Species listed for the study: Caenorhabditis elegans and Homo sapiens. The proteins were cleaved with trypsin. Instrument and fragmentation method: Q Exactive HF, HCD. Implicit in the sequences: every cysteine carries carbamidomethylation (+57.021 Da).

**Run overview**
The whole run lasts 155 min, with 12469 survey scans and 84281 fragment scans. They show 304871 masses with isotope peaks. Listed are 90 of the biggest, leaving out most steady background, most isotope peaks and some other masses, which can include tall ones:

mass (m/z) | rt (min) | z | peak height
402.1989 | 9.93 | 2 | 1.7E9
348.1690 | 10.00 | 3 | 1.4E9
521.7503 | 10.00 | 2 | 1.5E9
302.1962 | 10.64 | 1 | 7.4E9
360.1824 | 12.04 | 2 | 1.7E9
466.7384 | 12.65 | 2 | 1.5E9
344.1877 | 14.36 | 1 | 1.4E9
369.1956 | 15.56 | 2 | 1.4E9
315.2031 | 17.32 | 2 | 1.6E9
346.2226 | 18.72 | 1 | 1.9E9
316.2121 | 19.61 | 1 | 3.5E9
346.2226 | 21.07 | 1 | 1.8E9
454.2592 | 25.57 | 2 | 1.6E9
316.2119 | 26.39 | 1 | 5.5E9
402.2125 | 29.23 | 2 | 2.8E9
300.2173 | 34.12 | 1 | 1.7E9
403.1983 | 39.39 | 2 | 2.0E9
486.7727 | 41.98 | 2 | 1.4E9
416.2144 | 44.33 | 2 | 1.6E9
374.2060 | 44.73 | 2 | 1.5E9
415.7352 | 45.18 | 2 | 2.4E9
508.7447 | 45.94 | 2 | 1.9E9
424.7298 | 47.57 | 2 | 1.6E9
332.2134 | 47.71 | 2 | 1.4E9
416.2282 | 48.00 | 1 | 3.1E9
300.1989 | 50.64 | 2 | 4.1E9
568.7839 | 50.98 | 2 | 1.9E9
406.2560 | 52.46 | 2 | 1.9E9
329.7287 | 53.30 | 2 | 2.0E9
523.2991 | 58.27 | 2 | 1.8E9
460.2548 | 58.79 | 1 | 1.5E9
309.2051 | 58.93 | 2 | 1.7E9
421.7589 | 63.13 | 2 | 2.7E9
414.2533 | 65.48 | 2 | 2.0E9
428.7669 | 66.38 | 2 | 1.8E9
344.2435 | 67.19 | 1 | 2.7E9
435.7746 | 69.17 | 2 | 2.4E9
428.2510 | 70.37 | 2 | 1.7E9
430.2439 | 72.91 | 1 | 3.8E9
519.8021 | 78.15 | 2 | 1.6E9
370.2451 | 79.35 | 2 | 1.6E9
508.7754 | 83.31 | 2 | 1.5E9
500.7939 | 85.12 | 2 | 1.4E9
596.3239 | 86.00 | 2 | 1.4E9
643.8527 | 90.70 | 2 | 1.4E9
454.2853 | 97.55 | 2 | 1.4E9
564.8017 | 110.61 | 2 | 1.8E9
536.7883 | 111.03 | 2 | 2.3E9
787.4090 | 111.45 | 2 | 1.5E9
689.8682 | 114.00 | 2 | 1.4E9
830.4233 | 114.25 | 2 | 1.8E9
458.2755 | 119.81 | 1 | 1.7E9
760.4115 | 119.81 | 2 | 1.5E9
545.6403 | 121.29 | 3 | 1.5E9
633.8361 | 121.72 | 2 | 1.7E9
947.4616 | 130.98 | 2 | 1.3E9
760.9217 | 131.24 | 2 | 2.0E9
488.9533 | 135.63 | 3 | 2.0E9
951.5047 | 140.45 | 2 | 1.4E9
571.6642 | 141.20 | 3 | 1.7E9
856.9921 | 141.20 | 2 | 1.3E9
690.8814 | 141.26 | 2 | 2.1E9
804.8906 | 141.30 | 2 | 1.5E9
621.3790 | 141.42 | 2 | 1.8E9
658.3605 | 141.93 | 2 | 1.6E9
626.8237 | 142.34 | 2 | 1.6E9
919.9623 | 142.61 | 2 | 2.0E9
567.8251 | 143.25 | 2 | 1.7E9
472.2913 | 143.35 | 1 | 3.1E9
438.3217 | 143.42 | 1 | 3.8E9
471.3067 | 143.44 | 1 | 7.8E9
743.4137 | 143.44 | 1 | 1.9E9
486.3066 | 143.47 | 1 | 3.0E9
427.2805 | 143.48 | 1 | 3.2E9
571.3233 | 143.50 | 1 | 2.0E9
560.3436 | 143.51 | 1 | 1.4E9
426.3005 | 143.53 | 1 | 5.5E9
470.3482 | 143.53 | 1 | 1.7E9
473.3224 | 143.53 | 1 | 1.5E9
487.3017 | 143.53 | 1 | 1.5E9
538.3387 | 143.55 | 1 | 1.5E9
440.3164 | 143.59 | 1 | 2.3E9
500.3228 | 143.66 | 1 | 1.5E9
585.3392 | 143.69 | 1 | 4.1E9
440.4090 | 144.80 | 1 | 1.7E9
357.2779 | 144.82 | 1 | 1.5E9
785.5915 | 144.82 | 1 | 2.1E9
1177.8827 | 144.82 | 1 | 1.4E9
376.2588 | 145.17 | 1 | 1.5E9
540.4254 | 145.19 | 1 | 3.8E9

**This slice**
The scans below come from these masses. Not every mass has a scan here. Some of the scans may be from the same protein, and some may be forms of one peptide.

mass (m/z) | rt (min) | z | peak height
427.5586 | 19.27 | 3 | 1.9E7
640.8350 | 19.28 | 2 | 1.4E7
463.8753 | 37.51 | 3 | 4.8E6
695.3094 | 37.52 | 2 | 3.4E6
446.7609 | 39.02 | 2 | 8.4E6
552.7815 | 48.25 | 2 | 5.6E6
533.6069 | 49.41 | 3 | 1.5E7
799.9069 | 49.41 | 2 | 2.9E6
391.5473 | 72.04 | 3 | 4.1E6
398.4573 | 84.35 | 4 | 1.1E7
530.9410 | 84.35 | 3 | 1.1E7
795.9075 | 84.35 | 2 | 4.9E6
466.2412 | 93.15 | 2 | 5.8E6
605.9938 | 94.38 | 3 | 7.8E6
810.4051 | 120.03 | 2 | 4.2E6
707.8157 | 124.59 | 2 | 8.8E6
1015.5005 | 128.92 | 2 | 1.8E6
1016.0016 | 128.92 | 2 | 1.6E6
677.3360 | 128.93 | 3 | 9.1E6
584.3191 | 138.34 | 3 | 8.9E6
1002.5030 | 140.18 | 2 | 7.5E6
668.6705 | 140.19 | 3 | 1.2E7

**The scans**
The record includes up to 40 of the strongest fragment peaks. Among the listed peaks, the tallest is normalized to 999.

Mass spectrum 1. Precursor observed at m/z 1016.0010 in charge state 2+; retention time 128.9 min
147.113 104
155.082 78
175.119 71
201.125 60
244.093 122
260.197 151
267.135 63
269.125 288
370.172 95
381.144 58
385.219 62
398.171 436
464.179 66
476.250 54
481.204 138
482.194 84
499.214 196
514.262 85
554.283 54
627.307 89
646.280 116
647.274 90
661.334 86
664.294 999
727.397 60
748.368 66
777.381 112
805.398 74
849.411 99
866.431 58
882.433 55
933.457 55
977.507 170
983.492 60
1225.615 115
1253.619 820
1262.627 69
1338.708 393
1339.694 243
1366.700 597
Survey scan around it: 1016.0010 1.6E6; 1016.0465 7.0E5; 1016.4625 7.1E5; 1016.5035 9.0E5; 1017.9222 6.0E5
Possible peptides:
1) RVEEFSTKFEIPGNETF with an M+1 precursor (prob. 99%)
Protein: Serine hydroxymethyltransferase (mel-32, P50432)
Peak annotations: 664.29 is y6, 1253.62 is b10, 1366.70 is b11, 398.17 is internal-PGNE, 1338.71 is a11, 269.13 is internal-PGN, 499.21 is internal-PGNET, 977.51 is b8, 244.09 is internal-NE, 646.28 is y6-H2O, 1225.62 is a10, 777.38 is y7, 849.41 is b7, 647.27 is y6-NH3, 627.31 is b10 2+, 661.33 is b5, 514.26 is b4, 155.08 is internal-PG, 748.37 is b6, 267.14 is y2, 385.22 is b3, 882.43 is b15 2+, 554.28 is b9-NH3 2+

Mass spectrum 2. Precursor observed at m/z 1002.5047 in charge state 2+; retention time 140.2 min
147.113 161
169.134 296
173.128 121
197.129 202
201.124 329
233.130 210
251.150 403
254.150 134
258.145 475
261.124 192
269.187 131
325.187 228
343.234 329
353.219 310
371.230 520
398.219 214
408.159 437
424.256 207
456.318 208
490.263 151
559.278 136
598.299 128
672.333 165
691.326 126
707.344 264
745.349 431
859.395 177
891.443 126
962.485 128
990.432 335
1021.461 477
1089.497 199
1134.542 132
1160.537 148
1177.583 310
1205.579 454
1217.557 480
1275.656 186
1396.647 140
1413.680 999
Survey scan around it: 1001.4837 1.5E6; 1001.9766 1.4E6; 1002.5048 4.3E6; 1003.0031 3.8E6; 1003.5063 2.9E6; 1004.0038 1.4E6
Possible peptides:
1) LHFAEMPGDVVAEVYAQK (prob. 90%)
Protein: Cytokinesis defective protein 7 (cyk-7, P34325)
Peak annotations: 258.15 is y2-NH3, 251.15 is b2, 398.22 is b3, 1275.66 is y12, 147.11 is y1, 1396.65 is b13, 598.30 is b5

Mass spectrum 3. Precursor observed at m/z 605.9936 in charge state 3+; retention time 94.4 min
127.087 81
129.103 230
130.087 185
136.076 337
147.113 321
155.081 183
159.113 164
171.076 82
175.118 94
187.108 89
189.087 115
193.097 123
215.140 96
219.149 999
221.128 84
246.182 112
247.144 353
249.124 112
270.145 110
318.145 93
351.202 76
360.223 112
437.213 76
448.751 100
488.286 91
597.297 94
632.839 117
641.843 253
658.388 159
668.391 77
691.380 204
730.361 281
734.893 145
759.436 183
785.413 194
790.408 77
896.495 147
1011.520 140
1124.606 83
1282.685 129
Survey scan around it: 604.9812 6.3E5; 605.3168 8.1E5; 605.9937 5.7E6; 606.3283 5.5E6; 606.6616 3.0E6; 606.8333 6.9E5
Possible peptides:
1) VFTSVGTLDHTGIQNVK (prob. 99%)
Protein: LYSozyme (lys-10, O61518)
Peak annotations: 219.15 is a2, 247.14 is b2, 147.11 is y1, 641.84 is y12 2+, 129.10 is y1-H2O, 691.38 is y13 2+, 785.41 is y15 2+, 130.09 is y1-NH3, 759.44 is y7, 159.11 is internal-SV-CO, 658.39 is y6, 896.50 is y8, 734.89 is y14 2+, 1011.52 is y9, 1282.69 is y12, 632.84 is y12-H2O 2+, 189.09 is internal-TS, 246.18 is y2, 249.12 is internal-FT, 360.22 is y3, 448.75 is y8 2+, 215.14 is internal-TL, 488.29 is y4, 187.11 is internal-SV, 221.13 is internal-FT-CO, 1124.61 is y10, 171.08 is internal-TS-H2O

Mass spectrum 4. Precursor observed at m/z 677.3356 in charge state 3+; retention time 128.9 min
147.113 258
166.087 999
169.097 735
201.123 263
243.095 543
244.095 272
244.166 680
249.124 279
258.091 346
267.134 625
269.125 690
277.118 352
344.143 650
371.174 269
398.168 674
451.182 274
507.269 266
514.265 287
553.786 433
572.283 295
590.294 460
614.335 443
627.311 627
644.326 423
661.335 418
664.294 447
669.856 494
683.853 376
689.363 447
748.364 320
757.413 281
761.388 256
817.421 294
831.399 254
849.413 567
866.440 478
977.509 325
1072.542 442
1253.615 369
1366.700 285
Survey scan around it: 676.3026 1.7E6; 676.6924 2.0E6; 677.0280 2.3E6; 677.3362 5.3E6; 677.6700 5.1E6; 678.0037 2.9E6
Possible peptides:
1) RVEEFSTKFEIPGNETF (prob. 99%)
Protein: Serine hydroxymethyltransferase (mel-32, P50432)
Peak annotations: 166.09 is y1, 269.13 is internal-PGN, 398.17 is internal-PGNE, 627.31 is b10 2+, 267.13 is y2, 849.41 is b7, 664.29 is y6, 553.79 is b9-H2O 2+, 661.34 is b5, 683.85 is b11 2+, 1253.62 is b10, 977.51 is b8, 748.36 is b6, 514.27 is b4, 1366.70 is b11, 249.12 is y2-H2O, 831.40 is b7-H2O

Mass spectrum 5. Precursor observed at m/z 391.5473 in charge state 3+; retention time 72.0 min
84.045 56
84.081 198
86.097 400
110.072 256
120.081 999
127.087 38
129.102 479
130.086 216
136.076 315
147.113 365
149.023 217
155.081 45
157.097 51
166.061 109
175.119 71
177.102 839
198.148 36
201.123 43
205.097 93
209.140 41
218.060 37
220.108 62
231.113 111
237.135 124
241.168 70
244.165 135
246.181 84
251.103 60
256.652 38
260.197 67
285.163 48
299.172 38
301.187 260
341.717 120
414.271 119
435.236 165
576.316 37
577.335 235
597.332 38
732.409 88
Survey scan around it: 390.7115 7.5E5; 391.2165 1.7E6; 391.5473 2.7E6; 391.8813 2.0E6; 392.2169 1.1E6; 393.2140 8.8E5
Possible peptides:
1) GFVHGVGCIVK (prob. 99%)
Protein: Putative tricarboxylate transport protein, mitochondrial (K11H3.3, P34519)
Peak annotations: 120.08 is immonium F, 177.10 is a2, 129.10 is y1-H2O, 86.10 is immonium L/I, 147.11 is y1, 110.07 is immonium H, 130.09 is y1-NH3, 84.08 is immonium K-NH3, 435.24 is y8 2+, 237.14 is internal-VH, 205.10 is b2, 732.41 is y7, 246.18 is y2, 157.10 is internal-GV, 209.14 is internal-VH-CO, 576.32 is y5, 218.06 is internal-GC

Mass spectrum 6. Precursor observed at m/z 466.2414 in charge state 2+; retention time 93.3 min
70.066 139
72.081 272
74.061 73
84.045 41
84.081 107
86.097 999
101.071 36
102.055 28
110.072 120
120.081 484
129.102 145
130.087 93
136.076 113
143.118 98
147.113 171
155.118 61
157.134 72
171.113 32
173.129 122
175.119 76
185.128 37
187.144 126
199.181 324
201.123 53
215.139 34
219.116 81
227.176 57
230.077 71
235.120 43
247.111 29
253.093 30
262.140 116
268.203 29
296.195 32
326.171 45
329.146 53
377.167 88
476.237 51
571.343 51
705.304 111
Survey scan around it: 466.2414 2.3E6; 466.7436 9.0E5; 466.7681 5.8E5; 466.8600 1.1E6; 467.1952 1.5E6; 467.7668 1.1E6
Possible peptides:
1) VQDLVDDK (prob. 65%)
2) none of these (prob. 35%)
Protein: GATOR1 complex protein NPRL2 (NPRL2, Q8WTW4, Homo sapiens), if the peptide is right
Peak annotations: 86.10 is immonium L/I, 72.08 is immonium V, 147.11 is y1, 129.10 is y1-H2O, 262.14 is y2, 84.08 is immonium K-NH3, 130.09 is y1-NH3, 377.17 is y3, 476.24 is y4, 84.05 is immonium Q-NH3, 101.07 is immonium Q

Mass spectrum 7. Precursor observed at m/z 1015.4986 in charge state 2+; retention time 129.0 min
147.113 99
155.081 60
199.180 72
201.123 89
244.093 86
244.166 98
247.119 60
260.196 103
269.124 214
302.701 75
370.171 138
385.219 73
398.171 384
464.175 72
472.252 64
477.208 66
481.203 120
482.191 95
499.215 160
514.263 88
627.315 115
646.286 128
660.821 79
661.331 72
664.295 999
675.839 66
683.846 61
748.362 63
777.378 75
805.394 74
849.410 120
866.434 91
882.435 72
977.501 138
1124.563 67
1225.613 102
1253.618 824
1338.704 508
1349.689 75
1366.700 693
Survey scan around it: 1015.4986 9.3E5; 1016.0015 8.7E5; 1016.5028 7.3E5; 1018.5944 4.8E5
Same neutral mass as scan 4, in a different charge state and at about the same time. Shared peaks include that scan's b5, b6, b7, b8, b10, b10 2+, b11 and y6.
Possible peptides:
1) RVEEFSTKFEIPGNETF (prob. 99%)
Protein: Serine hydroxymethyltransferase (mel-32, P50432)
Peak annotations: 664.30 is y6, 1253.62 is b10, 1366.70 is b11, 1338.70 is a11, 269.12 is internal-PGN, 499.22 is internal-PGNET, 977.50 is b8, 646.29 is y6-H2O, 849.41 is b7, 627.32 is b10 2+, 514.26 is b4, 244.09 is internal-NE, 777.38 is y7, 385.22 is b3, 661.33 is b5, 882.44 is b15 2+, 748.36 is b6, 155.08 is internal-PG

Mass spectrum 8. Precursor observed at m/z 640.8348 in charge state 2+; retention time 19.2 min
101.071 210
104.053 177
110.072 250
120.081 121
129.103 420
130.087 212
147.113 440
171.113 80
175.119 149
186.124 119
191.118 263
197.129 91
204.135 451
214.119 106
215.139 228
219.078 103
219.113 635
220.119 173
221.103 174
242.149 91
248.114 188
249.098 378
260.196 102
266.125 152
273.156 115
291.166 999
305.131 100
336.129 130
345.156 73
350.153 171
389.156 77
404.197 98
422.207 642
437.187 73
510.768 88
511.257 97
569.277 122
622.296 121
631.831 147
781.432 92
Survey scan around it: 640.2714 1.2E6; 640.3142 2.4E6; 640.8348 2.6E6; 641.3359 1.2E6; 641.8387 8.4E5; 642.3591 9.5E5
Possible peptides:
1) ELQEHQQQLK (prob. 90%)
Protein: Probable mitochondrial import inner membrane translocase subunit tin-44 (tin-44, O02161)
Peak annotations: 147.11 is y1, 129.10 is y1-H2O, 110.07 is immonium H, 215.14 is a2, 130.09 is y1-NH3, 101.07 is immonium Q, 631.83 is precursor-H2O 2+, 260.20 is y2, 511.26 is y8-NH3 2+, 781.43 is y6, 510.77 is y8-H2O 2+

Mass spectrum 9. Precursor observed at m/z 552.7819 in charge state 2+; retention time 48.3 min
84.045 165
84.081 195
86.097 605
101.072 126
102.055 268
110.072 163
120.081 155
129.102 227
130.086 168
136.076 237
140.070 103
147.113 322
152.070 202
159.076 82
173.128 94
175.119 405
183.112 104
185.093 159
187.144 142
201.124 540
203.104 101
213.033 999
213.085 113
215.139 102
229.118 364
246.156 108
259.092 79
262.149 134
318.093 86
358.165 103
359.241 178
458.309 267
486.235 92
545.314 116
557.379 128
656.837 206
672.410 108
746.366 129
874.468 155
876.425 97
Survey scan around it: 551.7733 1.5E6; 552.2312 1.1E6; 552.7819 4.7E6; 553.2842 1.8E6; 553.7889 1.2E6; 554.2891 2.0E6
Possible peptides:
1) ETSDDVVIAR (prob. 99%)
Protein: Cytokinesis defective protein 7 (cyk-7, P34325)
Peak annotations: 86.10 is immonium L/I, 175.12 is y1, 102.06 is a1, 458.31 is y4, 359.24 is y3, 84.05 is immonium E-H2O, 874.47 is y8, 557.38 is y5, 213.09 is b2-H2O, 672.41 is y6, 246.16 is y2, 203.10 is a2, 318.09 is internal-SDD

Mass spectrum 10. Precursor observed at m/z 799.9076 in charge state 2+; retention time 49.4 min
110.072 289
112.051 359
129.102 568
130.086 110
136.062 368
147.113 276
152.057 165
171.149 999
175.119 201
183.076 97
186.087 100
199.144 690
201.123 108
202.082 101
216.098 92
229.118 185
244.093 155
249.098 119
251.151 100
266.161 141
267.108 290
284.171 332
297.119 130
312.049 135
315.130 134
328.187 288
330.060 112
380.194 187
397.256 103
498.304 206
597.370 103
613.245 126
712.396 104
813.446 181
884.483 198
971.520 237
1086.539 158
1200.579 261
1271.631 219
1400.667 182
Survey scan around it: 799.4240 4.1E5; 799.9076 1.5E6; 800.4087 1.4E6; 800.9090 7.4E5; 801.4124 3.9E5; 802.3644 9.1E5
Possible peptides:
1) VVEANDSATDVTLHK (prob. 99%)
Protein: Probable mitochondrial import inner membrane translocase subunit tin-44 (tin-44, O02161)
Peak annotations: 171.15 is a2, 199.14 is b2, 129.10 is y1-H2O, 284.17 is y2, 110.07 is immonium H, 328.19 is b3, 147.11 is y1, 1200.58 is y11, 971.52 is y9, 1271.63 is y12, 498.30 is y4, 884.48 is y8, 229.12 is internal-VE, 1400.67 is y13, 813.45 is y7, 1086.54 is y10, 266.16 is y2-H2O, 315.13 is internal-EAN, 297.12 is internal-EAN-H2O, 130.09 is y1-NH3, 201.12 is internal-VT, 712.40 is y6, 397.26 is y3, 597.37 is y5, 251.15 is internal-LH, 186.09 is internal-AN

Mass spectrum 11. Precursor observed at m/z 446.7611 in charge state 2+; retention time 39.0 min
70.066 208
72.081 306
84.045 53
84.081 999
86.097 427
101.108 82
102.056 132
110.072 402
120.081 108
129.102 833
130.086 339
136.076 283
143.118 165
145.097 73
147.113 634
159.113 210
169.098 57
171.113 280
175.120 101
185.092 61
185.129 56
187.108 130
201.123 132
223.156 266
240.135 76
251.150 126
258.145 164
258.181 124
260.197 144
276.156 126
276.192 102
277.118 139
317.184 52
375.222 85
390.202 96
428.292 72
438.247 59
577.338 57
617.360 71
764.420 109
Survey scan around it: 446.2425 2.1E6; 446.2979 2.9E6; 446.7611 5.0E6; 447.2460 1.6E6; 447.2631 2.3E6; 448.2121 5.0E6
Possible peptides:
1) KFEIVEK (prob. 98%)
Protein: Probable mitochondrial import inner membrane translocase subunit tin-44 (tin-44, O02161)
Peak annotations: 84.08 is immonium K-NH3, 129.10 is y1-H2O, 147.11 is y1, 86.10 is immonium L/I, 130.09 is y1-NH3, 72.08 is immonium V, 258.15 is y2-H2O, 102.06 is immonium E, 276.16 is y2, 764.42 is y6, 120.08 is immonium F, 390.20 is internal-FEI, 375.22 is y3, 101.11 is a1, 617.36 is b5, 438.25 is precursor-NH3 2+, 84.05 is immonium E-H2O

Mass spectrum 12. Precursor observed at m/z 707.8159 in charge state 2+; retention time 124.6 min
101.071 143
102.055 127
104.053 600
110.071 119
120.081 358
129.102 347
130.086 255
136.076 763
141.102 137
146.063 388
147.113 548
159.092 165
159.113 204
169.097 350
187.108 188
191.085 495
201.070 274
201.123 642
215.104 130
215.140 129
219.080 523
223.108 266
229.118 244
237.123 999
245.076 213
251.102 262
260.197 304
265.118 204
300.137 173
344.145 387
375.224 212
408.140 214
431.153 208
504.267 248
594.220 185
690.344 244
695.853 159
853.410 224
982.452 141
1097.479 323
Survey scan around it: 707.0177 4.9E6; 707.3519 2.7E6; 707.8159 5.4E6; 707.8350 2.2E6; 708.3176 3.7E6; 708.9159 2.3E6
Possible peptides:
1) MSVDEYWEDIK (prob. 99%)
Protein: Uncharacterized protein F42H10.2 (F42H10.2, P34415)
Peak annotations: 136.08 is immonium Y, 201.12 is internal-DI-CO, 104.05 is immonium M, 147.11 is y1, 219.08 is b2, 191.09 is a2, 344.15 is internal-VDE, 169.10 is internal-SV-H2O, 129.10 is y1-H2O, 1097.48 is y8, 260.20 is y2, 201.07 is b2-H2O, 130.09 is y1-NH3, 504.27 is y4, 229.12 is internal-DI, 690.34 is y5, 853.41 is y6, 408.14 is internal-DEY, 245.08 is internal-DE, 375.22 is y3, 431.15 is internal-WED, 159.11 is internal-SV-CO, 187.11 is internal-SV, 594.22 is internal-DEYW, 300.14 is b3-H2O, 159.09 is immonium W, 982.45 is y7, 215.10 is internal-VD, 102.06 is immonium E

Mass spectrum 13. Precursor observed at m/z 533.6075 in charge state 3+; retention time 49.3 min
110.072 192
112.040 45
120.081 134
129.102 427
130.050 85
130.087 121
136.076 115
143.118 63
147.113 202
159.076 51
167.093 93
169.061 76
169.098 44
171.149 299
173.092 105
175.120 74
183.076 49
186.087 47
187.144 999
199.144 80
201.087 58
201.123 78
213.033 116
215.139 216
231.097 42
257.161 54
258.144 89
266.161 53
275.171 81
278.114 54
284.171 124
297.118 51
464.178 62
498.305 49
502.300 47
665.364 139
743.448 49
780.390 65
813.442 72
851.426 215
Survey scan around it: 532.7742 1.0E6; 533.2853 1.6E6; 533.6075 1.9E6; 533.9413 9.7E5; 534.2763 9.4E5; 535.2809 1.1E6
The same neutral mass as scan 10, at another charge and at about the same time. Shared peaks include scan 10's b2, y1, y2, y4 and y7.
Possible peptides:
1) VVEANDSATDVTLHK (prob. 90%)
Protein: Probable mitochondrial import inner membrane translocase subunit tin-44 (tin-44, O02161)
Peak annotations: 129.10 is y1-H2O, 171.15 is a2, 147.11 is y1, 110.07 is immonium H, 284.17 is y2, 130.09 is y1-NH3, 199.14 is b2, 813.44 is y7, 266.16 is y2-H2O, 498.31 is y4

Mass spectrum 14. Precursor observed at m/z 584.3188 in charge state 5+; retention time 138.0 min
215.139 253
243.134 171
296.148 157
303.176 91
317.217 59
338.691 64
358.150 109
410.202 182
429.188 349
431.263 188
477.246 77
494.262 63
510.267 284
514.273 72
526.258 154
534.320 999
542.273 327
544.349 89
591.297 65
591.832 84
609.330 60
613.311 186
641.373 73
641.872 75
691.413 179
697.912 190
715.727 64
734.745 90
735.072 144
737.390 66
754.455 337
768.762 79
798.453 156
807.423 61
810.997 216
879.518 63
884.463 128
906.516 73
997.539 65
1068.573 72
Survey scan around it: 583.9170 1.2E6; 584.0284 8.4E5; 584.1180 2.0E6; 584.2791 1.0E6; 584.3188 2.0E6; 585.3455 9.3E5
Possible peptides:
1) HGYALATGGTDNHLLLVDLRPIGVEGAR with an M+2 precursor (prob. 98%)
Protein: Serine hydroxymethyltransferase (mel-32, P50432)
Peak annotations: 534.32 is y10 2+, 429.19 is b4, 754.46 is y14 2+, 542.27 is b5, 811.00 is y15 2+, 697.91 is y13 2+, 613.31 is b6, 798.45 is y8, 358.15 is b3, 303.18 is y3, 734.75 is y21 3+, 591.83 is y11 2+, 641.87 is y12 2+ isotope, 641.37 is y12 2+, 715.73 is y20 3+, 879.52 is y16 2+

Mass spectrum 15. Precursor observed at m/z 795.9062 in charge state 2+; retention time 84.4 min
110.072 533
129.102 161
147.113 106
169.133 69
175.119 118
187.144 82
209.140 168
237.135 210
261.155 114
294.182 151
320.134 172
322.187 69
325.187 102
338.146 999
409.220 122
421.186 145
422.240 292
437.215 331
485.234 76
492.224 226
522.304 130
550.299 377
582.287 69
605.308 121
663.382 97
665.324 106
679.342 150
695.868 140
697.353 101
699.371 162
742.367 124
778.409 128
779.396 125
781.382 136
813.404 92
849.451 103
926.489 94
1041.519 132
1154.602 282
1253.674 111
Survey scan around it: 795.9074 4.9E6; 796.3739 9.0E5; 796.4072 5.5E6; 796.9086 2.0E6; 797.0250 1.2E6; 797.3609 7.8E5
Possible peptides:
1) AEHVLDLAHIACNK (prob. 99%)
Protein: Serine hydroxymethyltransferase (mel-32, P50432)
Peak annotations: 338.15 is b3, 110.07 is immonium H, 550.30 is b5, 437.22 is b4, 1154.60 is y10, 492.22 is y4, 237.14 is internal-HV, 320.13 is b3-H2O, 209.14 is internal-HV-CO, 129.10 is y1-H2O, 421.19 is y3, 695.87 is y12 2+, 1041.52 is y9, 522.30 is a5, 778.41 is b7, 742.37 is y6, 409.22 is a4, 605.31 is y5, 261.16 is y2, 1253.67 is y11, 665.32 is b6, 147.11 is y1, 849.45 is b8, 926.49 is y8, 813.40 is y7, 322.19 is internal-LAH

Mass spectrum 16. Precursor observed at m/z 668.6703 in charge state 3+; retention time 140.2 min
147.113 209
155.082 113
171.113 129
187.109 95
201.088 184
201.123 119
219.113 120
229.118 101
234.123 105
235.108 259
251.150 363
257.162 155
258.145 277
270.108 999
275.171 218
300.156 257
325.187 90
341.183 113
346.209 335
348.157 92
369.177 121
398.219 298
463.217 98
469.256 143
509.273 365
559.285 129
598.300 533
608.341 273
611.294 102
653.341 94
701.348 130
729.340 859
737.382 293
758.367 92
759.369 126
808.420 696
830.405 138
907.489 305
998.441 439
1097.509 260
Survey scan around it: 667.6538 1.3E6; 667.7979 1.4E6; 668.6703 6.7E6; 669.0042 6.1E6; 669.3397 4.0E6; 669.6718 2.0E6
Same neutral mass as scan 2, at another charge and at about the same time. The peaks in common include that scan's b2, b3, b5 and y1.
Possible peptides:
1) LHFAEMPGDVVAEVYAQK (prob. 99%)
Protein: Cytokinesis defective protein 7 (cyk-7, P34325)
Peak annotations: 270.11 is internal-PGD, 729.34 is b6, 808.42 is y7, 598.30 is b5, 998.44 is b9, 509.27 is y4, 251.15 is b2, 346.21 is y3, 907.49 is y8, 398.22 is b3, 737.38 is y6, 258.15 is y2-NH3, 608.34 is y5, 1097.51 is b10, 235.11 is internal-YA, 300.16 is internal-VAE, 275.17 is y2, 147.11 is y1, 201.09 is internal-AE, 257.16 is y2-H2O, 469.26 is b4, 701.35 is a6, 171.11 is internal-VA, 759.37 is y14-H2O 2+, 369.18 is internal-PGDV, 219.11 is internal-FA, 201.12 is internal-EV-CO, 155.08 is internal-PG, 229.12 is internal-EV, 463.22 is internal-AEVY, 348.16 is internal-FAE

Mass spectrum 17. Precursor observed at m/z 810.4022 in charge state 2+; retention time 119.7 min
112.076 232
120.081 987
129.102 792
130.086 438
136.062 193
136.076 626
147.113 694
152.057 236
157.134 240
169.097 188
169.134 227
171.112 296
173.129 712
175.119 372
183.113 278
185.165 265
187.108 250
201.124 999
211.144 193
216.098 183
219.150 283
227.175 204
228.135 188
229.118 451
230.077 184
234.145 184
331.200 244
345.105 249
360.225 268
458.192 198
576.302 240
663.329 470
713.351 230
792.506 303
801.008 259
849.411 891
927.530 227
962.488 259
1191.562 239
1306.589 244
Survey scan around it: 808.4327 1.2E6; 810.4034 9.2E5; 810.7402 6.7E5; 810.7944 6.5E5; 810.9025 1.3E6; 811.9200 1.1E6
Possible peptides:
1) LSIDNDIWSTN(+0.98)NVK (prob. 95%)
Protein: MICOS complex subunit MIC13 (CELE_W04C9.2, Q9TZE0)
Peak annotations: 201.12 is b2, 849.41 is y7, 129.10 is y1-H2O, 173.13 is a2, 147.11 is y1, 663.33 is y6, 229.12 is internal-ID, 130.09 is y1-NH3, 183.11 is b2-H2O, 360.23 is y3, 962.49 is y8, 345.11 is internal-DND, 1306.59 is y11, 576.30 is y5, 1191.56 is y10, 230.08 is internal-DN

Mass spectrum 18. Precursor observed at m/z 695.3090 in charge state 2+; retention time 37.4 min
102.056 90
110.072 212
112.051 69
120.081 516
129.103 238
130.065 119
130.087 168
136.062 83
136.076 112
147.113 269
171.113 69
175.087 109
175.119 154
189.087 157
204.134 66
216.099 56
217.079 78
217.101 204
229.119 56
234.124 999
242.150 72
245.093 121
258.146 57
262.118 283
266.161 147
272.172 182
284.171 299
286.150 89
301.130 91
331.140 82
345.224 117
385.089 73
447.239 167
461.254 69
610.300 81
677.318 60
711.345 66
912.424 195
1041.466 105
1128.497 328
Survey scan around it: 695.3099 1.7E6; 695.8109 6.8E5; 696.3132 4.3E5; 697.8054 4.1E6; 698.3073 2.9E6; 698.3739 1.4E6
Possible peptides:
1) NFSESNTYYHK (prob. 99%)
Protein: Probable mitochondrial import inner membrane translocase subunit tin-44 (tin-44, O02161)
Peak annotations: 234.12 is a2, 120.08 is immonium F, 1128.50 is y9, 284.17 is y2, 262.12 is b2, 147.11 is y1, 129.10 is y1-H2O, 110.07 is immonium H, 912.42 is y7, 130.09 is y1-NH3, 447.24 is y3, 266.16 is y2-H2O, 245.09 is b2-NH3, 136.08 is immonium Y, 1041.47 is y8, 301.13 is internal-YH, 102.06 is immonium E, 331.14 is b3-H2O, 610.30 is y4, 711.35 is y5, 216.10 is internal-NT

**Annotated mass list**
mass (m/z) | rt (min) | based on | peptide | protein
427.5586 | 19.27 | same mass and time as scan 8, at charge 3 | ELQEHQQQLK | tin-44
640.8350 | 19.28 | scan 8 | ELQEHQQQLK | tin-44
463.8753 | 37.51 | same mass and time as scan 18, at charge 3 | NFSESNTYYHK | tin-44
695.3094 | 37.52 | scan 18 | NFSESNTYYHK | tin-44
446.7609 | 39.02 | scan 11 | KFEIVEK | tin-44
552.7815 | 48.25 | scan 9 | ETSDDVVIAR | cyk-7
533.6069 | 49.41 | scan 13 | VVEANDSATDVTLHK | tin-44
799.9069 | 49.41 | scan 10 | VVEANDSATDVTLHK | tin-44
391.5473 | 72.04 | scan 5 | GFVHGVGCIVK | K11H3.3
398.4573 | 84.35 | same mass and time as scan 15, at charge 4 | AEHVLDLAHIACNK | mel-32
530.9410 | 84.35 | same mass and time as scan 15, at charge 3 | AEHVLDLAHIACNK | mel-32
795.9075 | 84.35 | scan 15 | AEHVLDLAHIACNK | mel-32
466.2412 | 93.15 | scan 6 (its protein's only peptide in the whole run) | VQDLVDDK (uncertain) | NPRL2, if the peptide is right (rests on one peptide)
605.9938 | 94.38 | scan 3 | VFTSVGTLDHTGIQNVK | lys-10
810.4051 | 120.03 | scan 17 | LSIDNDIWSTN(+0.98)NVK | MICOS complex subunit MIC13 (Q9TZE0)
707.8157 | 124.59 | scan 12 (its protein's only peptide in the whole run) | MSVDEYWEDIK | F42H10.2 (rests on one peptide)
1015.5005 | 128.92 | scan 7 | RVEEFSTKFEIPGNETF | mel-32
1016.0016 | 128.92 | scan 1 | RVEEFSTKFEIPGNETF with an M+1 precursor | mel-32
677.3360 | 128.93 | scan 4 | RVEEFSTKFEIPGNETF | mel-32
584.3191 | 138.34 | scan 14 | HGYALATGGTDNHLLLVDLRPIGVEGAR with an M+2 precursor | mel-32
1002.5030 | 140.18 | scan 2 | LHFAEMPGDVVAEVYAQK | cyk-7
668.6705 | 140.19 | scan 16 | LHFAEMPGDVVAEVYAQK | cyk-7

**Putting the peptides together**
- Scans 1, 4, 7, 14 and 15: 3 peptides of Serine hydroxymethyltransferase (mel-32, P50432). These scans cover residues 370-411 and 491-507 of its 507 residues.
- Scans 2, 9 and 16: 2 peptides of Cytokinesis defective protein 7 (cyk-7, P34325). These scans cover residues 19-28 and 188-205 of its 267 residues.
- Scans 8, 10, 11, 13 and 18: 4 peptides of Probable mitochondrial import inner membrane translocase subunit tin-44 (tin-44, O02161). These scans cover residues 55-64, 82-88, 198-212 and 222-232 of its 425 residues.